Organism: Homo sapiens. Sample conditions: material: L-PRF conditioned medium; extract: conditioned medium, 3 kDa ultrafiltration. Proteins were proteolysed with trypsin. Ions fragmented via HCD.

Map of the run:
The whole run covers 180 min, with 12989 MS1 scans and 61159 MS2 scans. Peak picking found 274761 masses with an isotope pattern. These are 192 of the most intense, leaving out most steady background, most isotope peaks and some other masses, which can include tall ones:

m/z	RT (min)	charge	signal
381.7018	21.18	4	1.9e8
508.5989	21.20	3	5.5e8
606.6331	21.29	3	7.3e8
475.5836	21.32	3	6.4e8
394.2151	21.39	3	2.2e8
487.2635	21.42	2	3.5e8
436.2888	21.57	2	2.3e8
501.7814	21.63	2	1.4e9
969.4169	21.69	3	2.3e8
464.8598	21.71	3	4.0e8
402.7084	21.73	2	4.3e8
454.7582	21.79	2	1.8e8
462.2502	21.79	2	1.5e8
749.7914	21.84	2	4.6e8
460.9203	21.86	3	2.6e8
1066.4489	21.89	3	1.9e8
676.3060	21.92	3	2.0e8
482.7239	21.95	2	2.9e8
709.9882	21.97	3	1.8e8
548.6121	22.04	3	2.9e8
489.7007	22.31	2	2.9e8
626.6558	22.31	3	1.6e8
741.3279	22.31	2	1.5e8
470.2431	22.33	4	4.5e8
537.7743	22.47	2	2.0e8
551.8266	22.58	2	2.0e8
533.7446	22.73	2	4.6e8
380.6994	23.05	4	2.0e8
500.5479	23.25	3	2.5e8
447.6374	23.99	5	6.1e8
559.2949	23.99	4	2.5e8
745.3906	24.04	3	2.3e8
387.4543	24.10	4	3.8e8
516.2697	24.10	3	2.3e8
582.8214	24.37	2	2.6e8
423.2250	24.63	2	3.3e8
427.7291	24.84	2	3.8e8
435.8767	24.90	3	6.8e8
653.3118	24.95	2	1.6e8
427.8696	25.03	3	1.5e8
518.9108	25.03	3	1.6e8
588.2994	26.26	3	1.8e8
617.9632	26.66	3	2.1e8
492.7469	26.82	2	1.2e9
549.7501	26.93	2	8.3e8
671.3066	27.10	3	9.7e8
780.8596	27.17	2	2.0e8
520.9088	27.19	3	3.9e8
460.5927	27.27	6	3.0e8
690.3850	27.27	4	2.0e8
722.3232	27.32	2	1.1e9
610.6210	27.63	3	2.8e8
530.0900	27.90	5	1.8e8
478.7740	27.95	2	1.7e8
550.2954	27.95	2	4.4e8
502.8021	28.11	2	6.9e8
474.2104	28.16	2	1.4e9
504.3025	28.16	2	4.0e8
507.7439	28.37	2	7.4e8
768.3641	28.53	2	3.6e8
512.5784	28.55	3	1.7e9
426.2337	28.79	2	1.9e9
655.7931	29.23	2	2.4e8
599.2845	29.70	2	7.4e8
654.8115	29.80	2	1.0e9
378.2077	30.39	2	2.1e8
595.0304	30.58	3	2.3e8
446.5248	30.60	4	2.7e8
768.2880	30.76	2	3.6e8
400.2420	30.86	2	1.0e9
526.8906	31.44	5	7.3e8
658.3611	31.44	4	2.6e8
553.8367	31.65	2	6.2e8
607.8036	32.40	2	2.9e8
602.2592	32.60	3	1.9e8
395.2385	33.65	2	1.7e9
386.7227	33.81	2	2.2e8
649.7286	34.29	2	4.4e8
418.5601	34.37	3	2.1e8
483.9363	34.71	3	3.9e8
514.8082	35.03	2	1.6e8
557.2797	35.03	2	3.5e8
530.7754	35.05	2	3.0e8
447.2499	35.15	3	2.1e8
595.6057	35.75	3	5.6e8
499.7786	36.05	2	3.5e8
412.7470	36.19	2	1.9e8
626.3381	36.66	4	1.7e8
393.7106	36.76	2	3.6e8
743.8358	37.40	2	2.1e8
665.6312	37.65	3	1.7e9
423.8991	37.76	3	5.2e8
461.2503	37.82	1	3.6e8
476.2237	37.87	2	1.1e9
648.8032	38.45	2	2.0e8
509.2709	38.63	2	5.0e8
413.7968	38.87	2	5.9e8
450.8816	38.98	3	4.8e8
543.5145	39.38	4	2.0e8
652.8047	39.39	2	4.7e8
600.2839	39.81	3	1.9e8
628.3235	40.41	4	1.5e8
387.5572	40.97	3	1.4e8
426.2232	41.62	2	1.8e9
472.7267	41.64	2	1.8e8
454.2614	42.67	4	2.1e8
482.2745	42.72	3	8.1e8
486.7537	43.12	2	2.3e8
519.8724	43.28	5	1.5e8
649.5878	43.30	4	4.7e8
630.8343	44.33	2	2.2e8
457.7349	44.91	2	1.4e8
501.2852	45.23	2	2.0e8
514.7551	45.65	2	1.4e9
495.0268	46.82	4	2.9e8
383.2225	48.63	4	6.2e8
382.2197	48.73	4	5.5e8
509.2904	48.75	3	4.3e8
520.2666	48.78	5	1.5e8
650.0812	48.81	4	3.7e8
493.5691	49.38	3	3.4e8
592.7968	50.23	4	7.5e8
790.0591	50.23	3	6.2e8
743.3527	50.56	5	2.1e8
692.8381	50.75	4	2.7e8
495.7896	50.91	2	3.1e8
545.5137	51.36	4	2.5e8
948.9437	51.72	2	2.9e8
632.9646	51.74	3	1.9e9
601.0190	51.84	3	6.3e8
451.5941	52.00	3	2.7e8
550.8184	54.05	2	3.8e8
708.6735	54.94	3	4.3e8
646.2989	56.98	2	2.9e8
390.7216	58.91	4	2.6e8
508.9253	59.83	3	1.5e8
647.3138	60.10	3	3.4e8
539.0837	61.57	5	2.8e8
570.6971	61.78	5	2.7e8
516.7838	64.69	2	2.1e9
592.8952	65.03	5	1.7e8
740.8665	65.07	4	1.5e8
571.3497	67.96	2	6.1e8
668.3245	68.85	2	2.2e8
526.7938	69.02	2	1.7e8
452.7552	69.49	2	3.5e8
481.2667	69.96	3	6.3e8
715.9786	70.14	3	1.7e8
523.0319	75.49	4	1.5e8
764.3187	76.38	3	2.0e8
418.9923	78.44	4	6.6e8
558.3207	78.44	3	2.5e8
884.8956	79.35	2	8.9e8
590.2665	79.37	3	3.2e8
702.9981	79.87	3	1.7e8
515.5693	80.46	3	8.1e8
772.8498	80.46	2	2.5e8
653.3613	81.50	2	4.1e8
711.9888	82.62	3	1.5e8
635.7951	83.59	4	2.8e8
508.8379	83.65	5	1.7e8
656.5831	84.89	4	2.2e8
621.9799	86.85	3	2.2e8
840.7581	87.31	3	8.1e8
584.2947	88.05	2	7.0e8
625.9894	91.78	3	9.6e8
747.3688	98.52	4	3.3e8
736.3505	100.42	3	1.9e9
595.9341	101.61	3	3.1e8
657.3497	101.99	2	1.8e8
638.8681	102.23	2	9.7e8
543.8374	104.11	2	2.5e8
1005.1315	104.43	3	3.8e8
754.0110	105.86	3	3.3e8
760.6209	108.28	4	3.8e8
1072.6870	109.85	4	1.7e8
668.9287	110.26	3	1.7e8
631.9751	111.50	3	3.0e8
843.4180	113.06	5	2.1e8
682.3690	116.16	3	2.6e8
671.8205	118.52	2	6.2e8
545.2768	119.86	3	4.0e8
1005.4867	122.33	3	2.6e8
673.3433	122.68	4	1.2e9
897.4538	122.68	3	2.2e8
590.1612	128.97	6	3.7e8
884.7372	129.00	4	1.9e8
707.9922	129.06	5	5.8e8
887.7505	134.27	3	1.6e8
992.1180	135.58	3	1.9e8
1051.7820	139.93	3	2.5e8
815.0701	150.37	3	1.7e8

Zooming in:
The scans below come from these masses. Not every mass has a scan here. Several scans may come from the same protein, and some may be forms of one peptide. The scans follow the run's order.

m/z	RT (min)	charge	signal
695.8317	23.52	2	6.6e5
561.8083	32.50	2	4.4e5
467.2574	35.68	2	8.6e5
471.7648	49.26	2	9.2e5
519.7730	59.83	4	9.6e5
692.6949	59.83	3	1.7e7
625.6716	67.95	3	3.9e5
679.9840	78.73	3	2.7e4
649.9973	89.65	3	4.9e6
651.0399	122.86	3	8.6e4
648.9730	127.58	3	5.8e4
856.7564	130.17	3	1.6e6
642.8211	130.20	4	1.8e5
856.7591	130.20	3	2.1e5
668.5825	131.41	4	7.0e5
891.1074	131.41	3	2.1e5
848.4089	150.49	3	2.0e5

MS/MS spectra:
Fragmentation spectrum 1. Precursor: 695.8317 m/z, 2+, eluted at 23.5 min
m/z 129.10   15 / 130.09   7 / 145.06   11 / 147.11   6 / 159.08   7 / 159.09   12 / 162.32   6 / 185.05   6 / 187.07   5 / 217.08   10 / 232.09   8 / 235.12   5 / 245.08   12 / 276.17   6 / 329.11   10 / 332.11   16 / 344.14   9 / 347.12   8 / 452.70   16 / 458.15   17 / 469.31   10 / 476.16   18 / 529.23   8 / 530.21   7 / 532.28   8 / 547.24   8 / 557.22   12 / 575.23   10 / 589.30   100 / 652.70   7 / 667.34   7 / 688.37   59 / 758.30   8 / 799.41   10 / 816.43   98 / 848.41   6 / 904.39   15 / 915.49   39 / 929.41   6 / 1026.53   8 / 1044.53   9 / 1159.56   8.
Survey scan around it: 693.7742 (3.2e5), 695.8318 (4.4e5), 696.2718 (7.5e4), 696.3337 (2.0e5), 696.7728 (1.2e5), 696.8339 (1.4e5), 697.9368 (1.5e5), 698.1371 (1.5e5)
Sequence: SGSDEVQVGQQRT
Estimated probability: 99%
Protein: Complement C3 (C3, P01024)
Matched peaks: 145.06 = b2, 217.08 = internal DE-CO, 232.09 = b3, 245.08 = internal DE, 276.17 = y2, 329.11 = b4-H2O, 332.11 = internal SDE, 344.14 = internal DEV, 347.12 = b4, 458.15 = b5-H2O, 476.16 = b5, 532.28 = y4, 557.22 = b6-H2O, 575.23 = b6, 589.30 = y5, 688.37 = y6, 799.41 = y7-NH3, 816.43 = y7, 915.49 = y8, 1026.53 = y9-H2O, 1044.53 = y9, 1159.56 = y10

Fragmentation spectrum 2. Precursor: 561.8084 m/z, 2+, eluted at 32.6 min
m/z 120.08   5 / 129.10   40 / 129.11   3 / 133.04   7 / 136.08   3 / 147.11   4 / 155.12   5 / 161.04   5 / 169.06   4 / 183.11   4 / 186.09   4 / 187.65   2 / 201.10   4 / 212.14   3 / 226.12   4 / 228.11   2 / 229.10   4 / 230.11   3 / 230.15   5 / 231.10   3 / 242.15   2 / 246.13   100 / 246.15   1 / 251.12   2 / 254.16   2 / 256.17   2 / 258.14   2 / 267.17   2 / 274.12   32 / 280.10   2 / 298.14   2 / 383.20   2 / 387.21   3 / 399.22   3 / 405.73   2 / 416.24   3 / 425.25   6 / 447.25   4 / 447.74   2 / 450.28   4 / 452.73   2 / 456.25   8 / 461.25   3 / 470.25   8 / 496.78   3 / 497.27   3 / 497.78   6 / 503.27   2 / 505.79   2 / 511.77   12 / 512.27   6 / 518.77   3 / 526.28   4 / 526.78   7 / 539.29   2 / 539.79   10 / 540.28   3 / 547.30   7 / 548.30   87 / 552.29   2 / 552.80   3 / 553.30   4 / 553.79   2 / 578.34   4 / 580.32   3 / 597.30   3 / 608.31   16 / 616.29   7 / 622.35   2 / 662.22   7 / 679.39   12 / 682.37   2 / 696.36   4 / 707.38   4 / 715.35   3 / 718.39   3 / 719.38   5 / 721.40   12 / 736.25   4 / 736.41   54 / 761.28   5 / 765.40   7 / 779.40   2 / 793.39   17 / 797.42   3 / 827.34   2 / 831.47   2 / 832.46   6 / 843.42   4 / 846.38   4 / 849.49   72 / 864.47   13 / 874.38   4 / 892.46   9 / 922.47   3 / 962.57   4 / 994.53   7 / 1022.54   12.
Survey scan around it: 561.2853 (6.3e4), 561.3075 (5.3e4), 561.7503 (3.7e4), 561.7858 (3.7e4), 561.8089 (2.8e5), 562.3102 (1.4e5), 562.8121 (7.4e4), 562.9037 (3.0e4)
Sequence: C(+57.02)IIGTQFRK
Estimated probability: 99%
Protein: Myeloperoxidase (MPO, P05164)
Matched peaks: 120.08 = F immonium, 129.10 = y1-H2O, 129.11 = R immonium, 133.04 = a1, 147.11 = y1, 230.11 = internal TQ, 246.13 = a2, 274.12 = b2, 387.21 = b3, 416.24 = y7-H2O^2, 425.25 = y7^2, 450.28 = y3, 552.80 = precursor-H2O^2, 553.30 = precursor-NH3^2, 578.34 = y4, 679.39 = y5, 718.39 = y6-H2O, 719.38 = y6-NH3, 736.41 = y6, 832.46 = y7-NH3, 849.49 = y7, 962.57 = y8

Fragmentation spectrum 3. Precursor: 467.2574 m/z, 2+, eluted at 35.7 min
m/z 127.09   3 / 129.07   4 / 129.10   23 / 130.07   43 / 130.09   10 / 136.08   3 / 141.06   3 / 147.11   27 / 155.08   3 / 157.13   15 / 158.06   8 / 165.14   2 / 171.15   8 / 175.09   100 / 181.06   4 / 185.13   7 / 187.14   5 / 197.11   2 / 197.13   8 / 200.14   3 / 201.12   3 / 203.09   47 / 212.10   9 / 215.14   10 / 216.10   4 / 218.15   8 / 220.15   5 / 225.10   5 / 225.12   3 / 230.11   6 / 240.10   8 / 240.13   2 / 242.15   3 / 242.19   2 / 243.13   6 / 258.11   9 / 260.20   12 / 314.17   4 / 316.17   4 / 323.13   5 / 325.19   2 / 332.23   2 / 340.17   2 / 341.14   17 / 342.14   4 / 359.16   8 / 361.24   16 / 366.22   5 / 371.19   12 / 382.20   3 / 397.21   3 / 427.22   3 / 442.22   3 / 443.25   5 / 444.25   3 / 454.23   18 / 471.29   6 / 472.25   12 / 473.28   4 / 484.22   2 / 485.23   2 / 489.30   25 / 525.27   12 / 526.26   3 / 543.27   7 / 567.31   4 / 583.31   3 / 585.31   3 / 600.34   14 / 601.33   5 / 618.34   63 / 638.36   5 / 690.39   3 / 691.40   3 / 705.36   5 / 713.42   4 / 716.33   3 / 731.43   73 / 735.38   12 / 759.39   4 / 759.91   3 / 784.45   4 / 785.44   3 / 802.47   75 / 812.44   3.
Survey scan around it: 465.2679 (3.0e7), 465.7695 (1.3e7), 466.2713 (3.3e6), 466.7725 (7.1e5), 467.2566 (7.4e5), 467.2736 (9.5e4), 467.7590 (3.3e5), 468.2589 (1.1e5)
Sequence: MAIEQTIK
Estimated probability: 99%
Protein: Complement C3 (C3, P01024)
Matched peaks: 129.10 = y1-H2O, 130.09 = y1-NH3, 147.11 = y1, 157.13 = internal AI-CO, 175.09 = a2, 185.13 = internal AI, 187.14 = internal TI-CO, 197.13 = internal TI-H2O, 203.09 = b2, 212.10 = internal QT-H2O, 215.14 = internal TI, 225.12 = internal IE-H2O, 230.11 = internal QT, 240.10 = internal EQ-H2O, 242.19 = y2-H2O, 243.13 = internal IE, 258.11 = internal EQ, 260.20 = y2, 314.17 = internal AIE, 316.17 = b3, 341.14 = internal EQT-H2O, 359.16 = internal EQT, 361.24 = y3, 366.22 = y6^2, 371.19 = internal IEQ, 471.29 = y4-H2O, 489.30 = y4, 600.34 = y5-H2O, 618.34 = y5, 713.42 = y6-H2O, 731.43 = y6, 785.44 = y7-NH3, 802.47 = y7

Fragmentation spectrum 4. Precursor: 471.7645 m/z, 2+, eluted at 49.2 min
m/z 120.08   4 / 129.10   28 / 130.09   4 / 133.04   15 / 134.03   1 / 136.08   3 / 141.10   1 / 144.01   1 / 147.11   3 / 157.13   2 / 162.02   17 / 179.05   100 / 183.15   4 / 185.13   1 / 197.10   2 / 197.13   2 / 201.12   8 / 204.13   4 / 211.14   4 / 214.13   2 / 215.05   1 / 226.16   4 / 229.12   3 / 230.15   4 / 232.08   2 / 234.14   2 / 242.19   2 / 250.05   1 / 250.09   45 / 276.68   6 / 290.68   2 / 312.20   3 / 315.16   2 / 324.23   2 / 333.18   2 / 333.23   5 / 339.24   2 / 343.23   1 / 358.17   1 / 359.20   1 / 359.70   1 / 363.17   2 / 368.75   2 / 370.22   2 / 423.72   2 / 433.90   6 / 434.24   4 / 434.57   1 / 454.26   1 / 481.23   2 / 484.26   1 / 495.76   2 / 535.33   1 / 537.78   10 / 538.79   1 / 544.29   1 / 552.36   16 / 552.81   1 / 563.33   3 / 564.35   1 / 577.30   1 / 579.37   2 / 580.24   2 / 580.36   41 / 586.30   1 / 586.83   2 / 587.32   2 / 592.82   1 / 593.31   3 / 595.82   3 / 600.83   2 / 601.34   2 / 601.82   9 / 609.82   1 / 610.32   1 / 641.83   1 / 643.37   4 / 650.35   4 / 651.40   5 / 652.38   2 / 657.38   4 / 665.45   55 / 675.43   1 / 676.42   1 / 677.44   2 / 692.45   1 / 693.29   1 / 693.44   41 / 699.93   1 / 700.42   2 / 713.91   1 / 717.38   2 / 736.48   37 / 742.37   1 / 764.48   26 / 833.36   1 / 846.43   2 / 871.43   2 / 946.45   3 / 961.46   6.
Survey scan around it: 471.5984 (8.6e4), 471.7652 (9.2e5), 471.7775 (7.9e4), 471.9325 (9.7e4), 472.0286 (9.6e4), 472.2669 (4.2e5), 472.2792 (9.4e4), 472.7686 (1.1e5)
Sequence: GRVGPLLAC(+57.02)
Estimated probability: 99%
Protein: Myeloperoxidase (MPO, P05164) (or a close relative)
Matched peaks: 133.04 = C(cam) immonium, 157.13 = internal LA-CO, 179.05 = y1, 183.15 = internal PL-CO, 185.13 = internal LA, 197.10 = b2-NH3, 211.14 = internal PL, 214.13 = b2, 232.08 = y2-H2O, 234.14 = b5^2, 250.09 = y2, 290.68 = b6^2, 324.23 = internal PLL, 363.17 = y3, 370.22 = b4, 552.36 = a6, 563.33 = b6-NH3, 580.36 = b6, 665.45 = a7, 675.43 = b7-H2O, 693.44 = b7, 736.48 = a8, 764.48 = b8

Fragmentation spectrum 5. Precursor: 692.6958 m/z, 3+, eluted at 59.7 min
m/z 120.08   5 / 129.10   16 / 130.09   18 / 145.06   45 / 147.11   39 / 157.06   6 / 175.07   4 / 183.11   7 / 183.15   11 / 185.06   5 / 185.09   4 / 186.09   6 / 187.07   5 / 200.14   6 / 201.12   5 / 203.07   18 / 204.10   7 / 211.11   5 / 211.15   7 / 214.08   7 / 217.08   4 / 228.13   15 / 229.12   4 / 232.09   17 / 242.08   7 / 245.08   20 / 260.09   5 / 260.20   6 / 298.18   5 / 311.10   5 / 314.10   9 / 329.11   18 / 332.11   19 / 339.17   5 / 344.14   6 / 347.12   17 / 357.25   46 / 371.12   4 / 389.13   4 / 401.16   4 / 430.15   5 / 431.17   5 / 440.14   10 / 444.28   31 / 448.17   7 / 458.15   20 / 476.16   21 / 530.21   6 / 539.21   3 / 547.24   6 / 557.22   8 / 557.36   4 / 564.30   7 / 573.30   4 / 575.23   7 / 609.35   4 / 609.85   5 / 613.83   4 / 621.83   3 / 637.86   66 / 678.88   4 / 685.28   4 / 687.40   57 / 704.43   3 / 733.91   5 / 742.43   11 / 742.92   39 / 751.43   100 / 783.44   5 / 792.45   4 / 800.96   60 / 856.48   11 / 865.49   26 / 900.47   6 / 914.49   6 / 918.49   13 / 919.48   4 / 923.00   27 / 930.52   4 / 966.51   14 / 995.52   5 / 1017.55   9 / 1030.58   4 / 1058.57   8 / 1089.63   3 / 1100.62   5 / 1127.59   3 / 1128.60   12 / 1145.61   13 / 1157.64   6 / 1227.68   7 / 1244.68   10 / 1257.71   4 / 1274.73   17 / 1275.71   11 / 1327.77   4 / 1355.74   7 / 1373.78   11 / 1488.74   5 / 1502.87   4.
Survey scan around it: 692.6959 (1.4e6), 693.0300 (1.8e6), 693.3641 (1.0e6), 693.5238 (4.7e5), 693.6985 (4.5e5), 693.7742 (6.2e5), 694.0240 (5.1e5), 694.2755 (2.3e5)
Compared with scan 1, the neutral mass is about 685.42 Da heavier. Recurring here: that scan's b2, b3, b4, b5 and b6. Moved by the same mass: that scan's y5 to 1274.73 (y11 here).
Sequence: SGSDEVQVGQQRTFISPIK
Estimated probability: 99%
Protein: Complement C3 (C3, P01024)
Matched peaks: 120.08 = F immonium, 129.10 = y1-H2O, 130.09 = y1-NH3, 145.06 = b2, 147.11 = y1, 175.07 = internal SD-CO, 183.11 = internal IS-H2O, 183.15 = internal PI-CO, 185.06 = internal SD-H2O, 185.09 = internal SP, 186.09 = internal GQ, 200.14 = internal VQ-CO, 201.12 = internal IS, 203.07 = internal SD, 204.10 = a3, 211.11 = internal EV-H2O, 211.15 = internal PI, 214.08 = b3-H2O, 217.08 = internal DE-CO, 228.13 = internal VQ, 229.12 = internal EV, 232.09 = b3, 242.08 = internal GSD-H2O, 245.08 = internal DE, 260.09 = internal GSD, 260.20 = y2, 298.18 = internal ISP, 314.10 = internal SDE-H2O, 329.11 = b4-H2O, 332.11 = internal SDE, 344.14 = internal DEV, 347.12 = b4, 357.25 = y3, 389.13 = internal GSDE, 444.28 = y4, 448.17 = a5, 458.15 = b5-H2O, 476.16 = b5, 547.24 = a6, 557.22 = b6-H2O, 557.36 = y5, 575.23 = b6, 609.35 = y10^2, 609.85 = y10^2 M+1, 637.86 = y11^2, 678.88 = y12-NH3^2, 685.28 = b7-H2O, 687.40 = y12^2, 704.43 = y6, 742.43 = y13-H2O^2, 742.92 = y13-NH3^2, 751.43 = y13^2, 792.45 = y14-NH3^2, 800.96 = y14^2, 856.48 = y15-H2O^2, 865.49 = y15^2, 914.49 = y16-NH3^2, 923.00 = y16^2, 966.51 = y17^2, 1274.73 = y11

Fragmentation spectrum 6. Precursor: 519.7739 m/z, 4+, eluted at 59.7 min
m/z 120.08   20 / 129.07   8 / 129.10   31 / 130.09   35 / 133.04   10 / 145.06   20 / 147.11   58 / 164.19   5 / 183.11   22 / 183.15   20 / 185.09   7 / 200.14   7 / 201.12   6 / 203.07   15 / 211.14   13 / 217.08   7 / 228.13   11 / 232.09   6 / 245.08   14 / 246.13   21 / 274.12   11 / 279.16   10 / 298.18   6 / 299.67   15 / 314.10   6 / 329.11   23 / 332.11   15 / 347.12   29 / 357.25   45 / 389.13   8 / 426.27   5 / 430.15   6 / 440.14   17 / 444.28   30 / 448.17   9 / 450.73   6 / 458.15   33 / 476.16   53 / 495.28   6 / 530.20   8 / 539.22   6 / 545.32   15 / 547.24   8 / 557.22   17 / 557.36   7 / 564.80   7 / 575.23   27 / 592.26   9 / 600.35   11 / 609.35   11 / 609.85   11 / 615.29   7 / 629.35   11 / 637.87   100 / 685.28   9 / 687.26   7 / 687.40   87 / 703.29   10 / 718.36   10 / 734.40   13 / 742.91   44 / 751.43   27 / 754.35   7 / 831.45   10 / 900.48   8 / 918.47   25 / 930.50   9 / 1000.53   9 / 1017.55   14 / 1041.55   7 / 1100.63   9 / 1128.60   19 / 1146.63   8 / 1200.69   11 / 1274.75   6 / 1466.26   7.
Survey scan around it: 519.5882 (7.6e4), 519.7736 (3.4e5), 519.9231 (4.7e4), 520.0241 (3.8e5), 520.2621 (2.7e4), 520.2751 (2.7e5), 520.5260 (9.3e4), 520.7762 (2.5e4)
Same neutral mass as scan 5, at another charge and at about the same time. The peaks in common include that scan's y1, y3, y4, y5, y10^2, y11^2, y12^2 and y13^2.
Sequence: SGSDEVQVGQQRTFISPIK
Estimated probability: 99%
Protein: Complement C3 (C3, P01024)
Matched peaks: 120.08 = F immonium, 129.10 = y1-H2O, 130.09 = y1-NH3, 145.06 = b2, 147.11 = y1, 183.11 = internal IS-H2O, 183.15 = internal PI-CO, 185.09 = internal SP, 200.14 = internal VQ-CO, 201.12 = internal IS, 203.07 = internal SD, 211.14 = internal PI, 217.08 = internal DE-CO, 228.13 = internal VQ, 232.09 = b3, 245.08 = internal DE, 298.18 = internal ISP, 329.11 = b4-H2O, 332.11 = internal SDE, 347.12 = b4, 357.25 = y3, 389.13 = internal GSDE, 426.27 = y4-H2O, 444.28 = y4, 448.17 = a5, 458.15 = b5-H2O, 476.16 = b5, 545.32 = y9^2, 547.24 = a6, 557.22 = b6-H2O, 557.36 = y5, 575.23 = b6, 600.35 = y10-H2O^2, 609.35 = y10^2, 609.85 = y10^2 M+1, 629.35 = y11-NH3^2, 637.87 = y11^2, 685.28 = b7-H2O, 687.40 = y12^2, 703.29 = b7, 742.91 = y13-NH3^2, 751.43 = y13^2, 1200.69 = y10-NH3

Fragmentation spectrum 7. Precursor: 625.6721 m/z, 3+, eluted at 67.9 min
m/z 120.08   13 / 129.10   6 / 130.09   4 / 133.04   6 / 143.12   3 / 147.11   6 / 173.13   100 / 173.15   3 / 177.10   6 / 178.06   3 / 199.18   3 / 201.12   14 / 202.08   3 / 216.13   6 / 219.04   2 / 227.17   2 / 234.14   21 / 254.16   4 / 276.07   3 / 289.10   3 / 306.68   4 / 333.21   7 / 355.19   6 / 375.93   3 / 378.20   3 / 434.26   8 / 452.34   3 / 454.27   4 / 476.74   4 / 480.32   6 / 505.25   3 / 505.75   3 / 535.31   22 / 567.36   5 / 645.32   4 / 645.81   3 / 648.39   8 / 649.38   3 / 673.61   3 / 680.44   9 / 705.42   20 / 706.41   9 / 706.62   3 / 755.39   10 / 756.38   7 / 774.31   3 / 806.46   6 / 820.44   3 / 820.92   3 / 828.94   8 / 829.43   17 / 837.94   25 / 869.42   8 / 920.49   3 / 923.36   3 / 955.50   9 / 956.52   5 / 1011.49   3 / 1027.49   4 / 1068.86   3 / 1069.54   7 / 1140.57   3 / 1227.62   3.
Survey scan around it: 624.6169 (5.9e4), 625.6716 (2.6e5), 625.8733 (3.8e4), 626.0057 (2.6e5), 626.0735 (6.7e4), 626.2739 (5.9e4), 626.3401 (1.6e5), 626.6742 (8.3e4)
Sequence: SLPRIIC(+57.02)DNTGITTVSK
Estimated probability: 99%
Protein: Myeloperoxidase (MPO, P05164)
Matched peaks: 129.10 = y1-H2O, 130.09 = y1-NH3, 133.04 = C(cam) immonium, 147.11 = y1, 173.13 = a2, 199.18 = internal II-CO, 201.12 = b2, 216.13 = y2-H2O, 227.17 = internal II, 234.14 = y2, 254.16 = internal PR, 276.07 = internal C(+57.02)D, 333.21 = y3, 434.26 = y4, 535.31 = y5, 567.36 = b5, 645.81 = y12-H2O^2, 648.39 = y6, 680.44 = b6, 705.42 = y7, 755.39 = internal PRIIC(+57.02)D, 806.46 = y8, 828.94 = y15-H2O^2, 829.43 = y15-NH3^2, 837.94 = y15^2, 920.49 = y9, 955.50 = b8, 1069.54 = b9, 1227.62 = b11

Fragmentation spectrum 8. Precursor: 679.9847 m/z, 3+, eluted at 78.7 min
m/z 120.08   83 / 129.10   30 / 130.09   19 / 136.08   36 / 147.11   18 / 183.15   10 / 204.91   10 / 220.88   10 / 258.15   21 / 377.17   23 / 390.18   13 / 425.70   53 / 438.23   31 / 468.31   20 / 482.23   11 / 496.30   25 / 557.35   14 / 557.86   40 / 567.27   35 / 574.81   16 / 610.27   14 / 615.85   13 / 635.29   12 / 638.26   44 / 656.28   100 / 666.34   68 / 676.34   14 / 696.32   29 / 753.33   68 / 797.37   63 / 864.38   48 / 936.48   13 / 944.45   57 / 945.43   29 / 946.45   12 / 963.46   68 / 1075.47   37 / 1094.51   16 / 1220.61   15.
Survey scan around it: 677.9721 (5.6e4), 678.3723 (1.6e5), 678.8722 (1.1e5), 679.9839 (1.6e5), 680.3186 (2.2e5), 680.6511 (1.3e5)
Sequence: AGFHQDPPLMFTEEYQK
Estimated probability: 99%
Protein: Beta-glucuronidase (GUSB, P08236)
Matched peaks: 120.08 = F immonium, 129.10 = y1-H2O, 130.09 = y1-NH3, 136.08 = Y immonium, 147.11 = y1, 258.15 = y2-NH3, 377.17 = b7^2, 390.18 = y6-H2O^2, 425.70 = b8^2, 438.23 = y3, 482.23 = b9^2, 567.27 = y4, 638.26 = b6-H2O, 656.28 = b6, 696.32 = y5, 753.33 = b7, 797.37 = y6, 944.45 = y7, 946.45 = b9-NH3, 963.46 = b9, 1075.47 = y8, 1094.51 = b10

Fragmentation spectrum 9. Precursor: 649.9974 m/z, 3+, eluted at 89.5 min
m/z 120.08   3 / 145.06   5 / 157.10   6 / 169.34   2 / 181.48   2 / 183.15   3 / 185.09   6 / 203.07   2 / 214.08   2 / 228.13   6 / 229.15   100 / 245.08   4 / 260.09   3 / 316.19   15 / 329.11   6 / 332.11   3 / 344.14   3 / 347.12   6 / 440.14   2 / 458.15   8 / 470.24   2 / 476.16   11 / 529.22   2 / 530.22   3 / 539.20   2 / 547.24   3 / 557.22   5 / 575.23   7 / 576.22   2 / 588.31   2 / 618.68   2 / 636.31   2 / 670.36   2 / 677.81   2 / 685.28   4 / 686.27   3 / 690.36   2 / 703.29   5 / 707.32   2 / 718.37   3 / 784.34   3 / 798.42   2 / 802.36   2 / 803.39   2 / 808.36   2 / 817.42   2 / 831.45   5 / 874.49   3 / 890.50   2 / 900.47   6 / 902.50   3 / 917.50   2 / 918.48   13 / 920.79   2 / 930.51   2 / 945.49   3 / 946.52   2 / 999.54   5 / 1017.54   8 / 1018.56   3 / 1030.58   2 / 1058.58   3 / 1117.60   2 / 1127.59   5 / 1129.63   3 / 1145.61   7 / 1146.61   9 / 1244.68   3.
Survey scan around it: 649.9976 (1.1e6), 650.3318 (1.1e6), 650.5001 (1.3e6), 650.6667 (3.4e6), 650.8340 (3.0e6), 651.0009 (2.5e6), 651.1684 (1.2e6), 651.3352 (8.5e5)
Relative to scan 5, this peptide measures about 128.10 Da lighter. Shared peaks include scan 5's b2, b4, b5 and b6. Shifted by that mass: that scan's y3 to 229.15 (y2 here), y4 to 316.19 (y3 here), y11 to 1146.61 (y10 here).
Sequence: SGSDEVQVGQQRTFISPI
Estimated probability: 99%
Protein: Complement C3 (C3, P01024)
Matched peaks: 120.08 = F immonium, 145.06 = b2, 157.10 = internal VG, 185.09 = internal SP, 203.07 = internal SD, 214.08 = b3-H2O, 228.13 = internal VQ, 229.15 = y2, 245.08 = internal DE, 316.19 = y3, 329.11 = b4-H2O, 332.11 = internal SDE, 344.14 = internal DEV, 347.12 = b4, 458.15 = b5-H2O, 470.24 = internal GQQR, 476.16 = b5, 557.22 = b6-H2O, 575.23 = b6, 636.31 = b12^2, 677.81 = b13-H2O^2, 685.28 = b7-H2O, 686.27 = b7-NH3, 703.29 = b7, 784.34 = b8-H2O, 802.36 = b8, 1146.61 = y10

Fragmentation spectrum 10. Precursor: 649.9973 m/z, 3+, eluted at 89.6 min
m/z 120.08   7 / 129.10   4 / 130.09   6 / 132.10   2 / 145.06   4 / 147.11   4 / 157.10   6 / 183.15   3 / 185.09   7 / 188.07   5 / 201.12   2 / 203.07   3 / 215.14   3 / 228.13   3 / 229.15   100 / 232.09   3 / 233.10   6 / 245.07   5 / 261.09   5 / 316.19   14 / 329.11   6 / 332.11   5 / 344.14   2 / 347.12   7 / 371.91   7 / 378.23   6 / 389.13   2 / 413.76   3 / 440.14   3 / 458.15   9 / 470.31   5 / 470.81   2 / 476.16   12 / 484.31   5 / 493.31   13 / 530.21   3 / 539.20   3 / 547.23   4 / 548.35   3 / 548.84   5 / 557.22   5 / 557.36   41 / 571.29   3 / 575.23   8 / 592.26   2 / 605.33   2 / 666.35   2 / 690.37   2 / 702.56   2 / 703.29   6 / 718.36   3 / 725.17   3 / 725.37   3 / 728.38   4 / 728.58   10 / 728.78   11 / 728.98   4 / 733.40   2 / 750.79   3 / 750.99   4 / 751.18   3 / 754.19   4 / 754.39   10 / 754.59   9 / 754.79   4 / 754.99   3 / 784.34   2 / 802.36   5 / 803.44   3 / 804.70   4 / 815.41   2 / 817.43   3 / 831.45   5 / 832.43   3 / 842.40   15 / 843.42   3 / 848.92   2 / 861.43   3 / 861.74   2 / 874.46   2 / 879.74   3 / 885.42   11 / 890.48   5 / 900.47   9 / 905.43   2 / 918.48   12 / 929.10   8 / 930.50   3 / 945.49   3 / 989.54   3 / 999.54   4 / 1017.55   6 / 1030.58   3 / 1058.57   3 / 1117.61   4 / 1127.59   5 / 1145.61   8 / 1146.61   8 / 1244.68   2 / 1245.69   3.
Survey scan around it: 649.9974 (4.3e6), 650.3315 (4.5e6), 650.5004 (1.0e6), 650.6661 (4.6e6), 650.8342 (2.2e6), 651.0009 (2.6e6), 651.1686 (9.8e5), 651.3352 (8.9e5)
The same precursor as scan 9 and at about the same time. The peaks in common include that scan's b4, b5, b6, b7, b8, y2, y3 and y10.
Sequence: SGSDEVQVGQQRTFISPI
Estimated probability: 99%
Protein: Complement C3 (C3, P01024)
Matched peaks: 120.08 = F immonium, 132.10 = y1, 145.06 = b2, 229.15 = y2, 232.09 = b3, 316.19 = y3, 329.11 = b4-H2O, 332.11 = internal SDE, 344.14 = internal DEV, 347.12 = b4, 389.13 = internal GSDE, 458.15 = b5-H2O, 476.16 = b5, 547.23 = a6, 557.22 = b6-H2O, 575.23 = b6, 703.29 = b7, 784.34 = b8-H2O, 802.36 = b8, 1146.61 = y10, 1245.69 = y11

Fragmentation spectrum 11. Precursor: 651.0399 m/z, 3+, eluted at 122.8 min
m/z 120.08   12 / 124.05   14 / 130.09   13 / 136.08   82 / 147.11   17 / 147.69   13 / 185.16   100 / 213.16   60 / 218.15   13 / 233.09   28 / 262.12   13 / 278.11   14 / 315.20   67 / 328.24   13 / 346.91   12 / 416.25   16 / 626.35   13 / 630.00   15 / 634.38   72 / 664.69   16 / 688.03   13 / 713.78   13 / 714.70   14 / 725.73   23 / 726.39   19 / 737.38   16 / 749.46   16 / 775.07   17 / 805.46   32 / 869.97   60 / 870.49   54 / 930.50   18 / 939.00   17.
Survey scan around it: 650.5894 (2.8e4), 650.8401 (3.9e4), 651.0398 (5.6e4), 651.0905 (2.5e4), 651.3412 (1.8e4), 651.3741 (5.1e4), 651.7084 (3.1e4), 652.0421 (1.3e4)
Sequence: VLEGGIDPILRGLMATPAK
Estimated probability: 90%
Protein: Myeloperoxidase (MPO, P05164)
Matched peaks: 130.09 = y1-NH3, 147.11 = y1, 185.16 = a2, 213.16 = b2, 218.15 = y2, 315.20 = y3, 416.25 = y4, 634.38 = y12^2, 805.46 = y16^2, 869.97 = y17^2

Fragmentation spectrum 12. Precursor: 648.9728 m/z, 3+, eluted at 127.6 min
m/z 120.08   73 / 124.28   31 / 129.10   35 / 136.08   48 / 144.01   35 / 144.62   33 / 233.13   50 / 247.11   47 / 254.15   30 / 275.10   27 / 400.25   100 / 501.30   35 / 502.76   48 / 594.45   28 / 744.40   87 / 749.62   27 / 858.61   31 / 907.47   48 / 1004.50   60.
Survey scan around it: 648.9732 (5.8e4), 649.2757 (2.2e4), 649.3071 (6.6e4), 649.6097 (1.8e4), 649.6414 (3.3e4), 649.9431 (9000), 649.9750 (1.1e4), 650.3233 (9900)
Sequence: EYEDGFSLPYGWTPGVK
Estimated probability: 90%
Protein: Myeloperoxidase (MPO, P05164)
Matched peaks: 120.08 = F immonium, 129.10 = y1-H2O, 136.08 = Y immonium, 254.15 = internal PGV, 275.10 = b2-H2O, 400.25 = y4, 501.30 = y5, 502.76 = y9^2, 744.40 = y7, 907.47 = y8, 1004.50 = y9

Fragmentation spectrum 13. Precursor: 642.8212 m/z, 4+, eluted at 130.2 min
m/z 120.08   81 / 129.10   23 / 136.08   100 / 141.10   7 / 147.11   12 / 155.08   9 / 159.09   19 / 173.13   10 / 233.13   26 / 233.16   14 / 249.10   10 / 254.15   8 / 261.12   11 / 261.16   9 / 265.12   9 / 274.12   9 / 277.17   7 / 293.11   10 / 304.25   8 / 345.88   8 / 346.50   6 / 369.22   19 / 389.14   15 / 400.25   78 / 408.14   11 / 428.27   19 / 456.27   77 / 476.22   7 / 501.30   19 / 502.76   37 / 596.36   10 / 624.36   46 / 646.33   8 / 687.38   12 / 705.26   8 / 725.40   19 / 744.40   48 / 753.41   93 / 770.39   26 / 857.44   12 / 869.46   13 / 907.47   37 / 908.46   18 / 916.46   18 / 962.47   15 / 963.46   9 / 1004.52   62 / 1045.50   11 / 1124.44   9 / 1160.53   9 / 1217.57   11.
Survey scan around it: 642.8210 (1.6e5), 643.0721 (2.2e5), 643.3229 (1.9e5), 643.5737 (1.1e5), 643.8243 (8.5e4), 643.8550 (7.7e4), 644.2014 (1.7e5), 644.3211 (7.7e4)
Against scan 12, the neutral mass is about 623.36 Da heavier. Recurring here: scan 12's y4, y5, y7, y8, y9 and y9^2.
Sequence: RWLPAEYEDGFSLPYGWTPGVK
Estimated probability: 99%
Protein: Myeloperoxidase (MPO, P05164)
Matched peaks: 120.08 = F immonium, 129.10 = y1-H2O, 136.08 = Y immonium, 147.11 = y1, 155.08 = internal PG, 159.09 = W immonium, 233.13 = internal PY-CO, 254.15 = internal PGV, 261.12 = internal PY, 265.12 = internal EY-CO, 277.17 = b4^2, 293.11 = internal EY, 400.25 = y4, 408.14 = internal YED, 428.27 = a3, 456.27 = b3, 501.30 = y5, 502.76 = y9^2, 596.36 = a5, 624.36 = b5, 687.38 = y6, 744.40 = y7, 753.41 = b6, 907.47 = y8, 916.46 = b7, 1004.52 = y9, 1045.50 = b8, 1160.53 = b9, 1217.57 = b10

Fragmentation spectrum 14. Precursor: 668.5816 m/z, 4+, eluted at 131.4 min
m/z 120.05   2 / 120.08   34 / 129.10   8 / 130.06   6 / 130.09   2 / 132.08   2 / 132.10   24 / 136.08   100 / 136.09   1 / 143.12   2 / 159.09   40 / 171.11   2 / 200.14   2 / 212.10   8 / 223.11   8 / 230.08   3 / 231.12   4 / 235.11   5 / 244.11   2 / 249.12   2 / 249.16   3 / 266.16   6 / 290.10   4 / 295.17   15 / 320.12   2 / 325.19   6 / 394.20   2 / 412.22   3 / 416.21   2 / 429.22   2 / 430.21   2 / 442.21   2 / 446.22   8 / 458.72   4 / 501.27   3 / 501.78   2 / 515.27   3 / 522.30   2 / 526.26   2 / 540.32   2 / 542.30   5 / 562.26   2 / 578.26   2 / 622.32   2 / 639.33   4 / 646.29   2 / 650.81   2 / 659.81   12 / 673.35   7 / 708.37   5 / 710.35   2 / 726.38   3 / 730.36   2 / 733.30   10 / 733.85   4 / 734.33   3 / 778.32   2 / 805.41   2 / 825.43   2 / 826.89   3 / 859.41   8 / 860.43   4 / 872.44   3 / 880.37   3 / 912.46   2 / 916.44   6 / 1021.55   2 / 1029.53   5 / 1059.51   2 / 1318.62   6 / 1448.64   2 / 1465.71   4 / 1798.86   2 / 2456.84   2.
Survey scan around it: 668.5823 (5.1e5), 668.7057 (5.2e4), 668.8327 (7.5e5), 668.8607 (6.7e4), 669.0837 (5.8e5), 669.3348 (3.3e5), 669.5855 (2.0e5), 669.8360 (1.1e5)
Sequence: KHYLMWGLSSDFWGEKPNLSYI
Estimated probability: 99%
Protein: Complement C3 (C3, P01024)
Matched peaks: 120.08 = F immonium, 132.10 = y1, 136.08 = Y immonium, 143.12 = internal GL-CO, 159.09 = W immonium, 171.11 = internal GL, 212.10 = internal PN, 244.11 = internal WG, 266.16 = b2, 290.10 = internal SSD, 295.17 = y2, 325.19 = internal PNL, 412.22 = internal GEKP, 429.22 = b3, 430.21 = b6^2, 458.72 = b7^2, 515.27 = b8^2, 542.30 = b4, 650.81 = b11-H2O^2, 659.81 = b11^2, 673.35 = b5, 859.41 = b6, 916.44 = b7, 1029.53 = b8, 1318.62 = b11, 1448.64 = b12-NH3, 1465.71 = b12

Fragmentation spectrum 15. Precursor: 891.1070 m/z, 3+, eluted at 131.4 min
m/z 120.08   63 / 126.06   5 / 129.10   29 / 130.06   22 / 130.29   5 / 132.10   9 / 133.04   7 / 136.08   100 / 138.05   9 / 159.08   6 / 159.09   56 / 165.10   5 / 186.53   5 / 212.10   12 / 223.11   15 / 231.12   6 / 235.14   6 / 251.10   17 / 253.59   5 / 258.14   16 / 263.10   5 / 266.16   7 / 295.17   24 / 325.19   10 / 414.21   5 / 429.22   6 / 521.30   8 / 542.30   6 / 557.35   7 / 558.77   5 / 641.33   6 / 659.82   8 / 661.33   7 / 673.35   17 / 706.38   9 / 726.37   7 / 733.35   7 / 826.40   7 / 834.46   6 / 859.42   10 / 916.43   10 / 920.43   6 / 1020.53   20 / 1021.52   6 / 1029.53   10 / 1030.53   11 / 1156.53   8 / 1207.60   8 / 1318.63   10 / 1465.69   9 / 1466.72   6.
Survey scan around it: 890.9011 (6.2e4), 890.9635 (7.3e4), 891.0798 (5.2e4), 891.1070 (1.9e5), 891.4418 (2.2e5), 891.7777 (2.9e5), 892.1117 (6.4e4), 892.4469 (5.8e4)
Same neutral mass as scan 14, at another charge and at about the same time. Recurring here: scan 14's b5, b6, b8, b11, b11^2, b12, y1 and y2.
Sequence: KHYLMWGLSSDFWGEKPNLSYI
Estimated probability: 99%
Protein: Complement C3 (C3, P01024)
Matched peaks: 120.08 = F immonium, 132.10 = y1, 136.08 = Y immonium, 159.09 = W immonium, 212.10 = internal PN, 223.11 = internal SY-CO, 251.10 = internal SY, 258.14 = internal EK, 266.16 = b2, 295.17 = y2, 325.19 = internal PNL, 429.22 = b3, 542.30 = b4, 659.82 = b11^2, 673.35 = b5, 706.38 = y6, 733.35 = b12^2, 826.40 = b13^2, 834.46 = y7, 859.42 = b6, 1020.53 = y9, 1029.53 = b8, 1030.53 = b8 M+1, 1318.63 = b11, 1465.69 = b12

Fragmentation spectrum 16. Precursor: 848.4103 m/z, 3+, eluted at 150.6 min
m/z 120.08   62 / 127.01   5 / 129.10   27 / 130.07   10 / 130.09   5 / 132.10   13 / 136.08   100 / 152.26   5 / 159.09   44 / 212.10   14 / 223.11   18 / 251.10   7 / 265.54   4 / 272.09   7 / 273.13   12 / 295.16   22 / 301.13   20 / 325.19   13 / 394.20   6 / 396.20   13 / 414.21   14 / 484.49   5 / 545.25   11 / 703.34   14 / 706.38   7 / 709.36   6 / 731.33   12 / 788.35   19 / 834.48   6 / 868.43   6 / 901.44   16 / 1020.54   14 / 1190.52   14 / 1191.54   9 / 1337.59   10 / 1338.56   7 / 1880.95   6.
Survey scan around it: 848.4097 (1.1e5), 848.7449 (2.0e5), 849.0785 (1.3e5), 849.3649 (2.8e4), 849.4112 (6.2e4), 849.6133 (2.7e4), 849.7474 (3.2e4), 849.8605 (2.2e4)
Relative to scan 14, this peptide measures about 128.09 Da lighter. Shared peaks include that scan's y1 and y2. Moved by the same mass: scan 14's b3 to 301.13 (b2 here), b4 to 414.21 (b3 here), b5 to 545.25 (b4 here), b6 to 731.33 (b5 here), b7 to 788.35 (b6 here).
Sequence: HYLMWGLSSDFWGEKPNLSYI
Estimated probability: 99%
Protein: Complement C3 (C3, P01024)
Matched peaks: 120.08 = F immonium, 132.10 = y1, 136.08 = Y immonium, 159.09 = W immonium, 212.10 = internal PN, 223.11 = internal SY-CO, 251.10 = internal SY, 273.13 = b4^2, 295.16 = y2, 301.13 = b2, 325.19 = internal PNL, 396.20 = b3-H2O, 414.21 = b3, 545.25 = b4, 703.34 = a5, 706.38 = y6, 731.33 = b5, 788.35 = b6, 834.48 = y7, 901.44 = b7, 1020.54 = y9, 1190.52 = b10, 1337.59 = b11

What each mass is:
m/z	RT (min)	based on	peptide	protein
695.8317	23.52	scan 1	SGSDEVQVGQQRT	C3
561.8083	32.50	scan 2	C(+57.02)IIGTQFRK	MPO
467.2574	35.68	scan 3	MAIEQTIK	C3
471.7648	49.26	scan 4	GRVGPLLAC(+57.02)	MPO (or a close relative)
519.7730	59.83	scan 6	SGSDEVQVGQQRTFISPIK	C3
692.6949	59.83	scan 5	SGSDEVQVGQQRTFISPIK	C3
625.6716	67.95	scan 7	SLPRIIC(+57.02)DNTGITTVSK	MPO
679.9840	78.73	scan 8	AGFHQDPPLMFTEEYQK	GUSB
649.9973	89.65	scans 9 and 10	SGSDEVQVGQQRTFISPI	C3
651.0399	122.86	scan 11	VLEGGIDPILRGLMATPAK	MPO
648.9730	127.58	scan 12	EYEDGFSLPYGWTPGVK	MPO
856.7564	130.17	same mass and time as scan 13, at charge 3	RWLPAEYEDGFSLPYGWTPGVK	MPO
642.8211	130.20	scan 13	RWLPAEYEDGFSLPYGWTPGVK	MPO
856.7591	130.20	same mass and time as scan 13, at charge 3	RWLPAEYEDGFSLPYGWTPGVK	MPO
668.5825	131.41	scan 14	KHYLMWGLSSDFWGEKPNLSYI	C3
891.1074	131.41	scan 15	KHYLMWGLSSDFWGEKPNLSYI	C3
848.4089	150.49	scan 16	HYLMWGLSSDFWGEKPNLSYI	C3

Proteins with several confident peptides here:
- Scans 1, 3, 5, 6, 9, 10, 14, 15 and 16: 6 peptides of Complement C3 (C3, P01024). These scans cover residues 1563-1589 and 1600-1621 of its 1663 residues.
- Scans 2, 4, 7, 11, 12 and 13: 6 peptides of Myeloperoxidase (MPO, P05164). These scans cover residues 197-218, 538-556, 655-671 and 698-714 of its 745 residues. 1 of the peptides could also come from a close relative.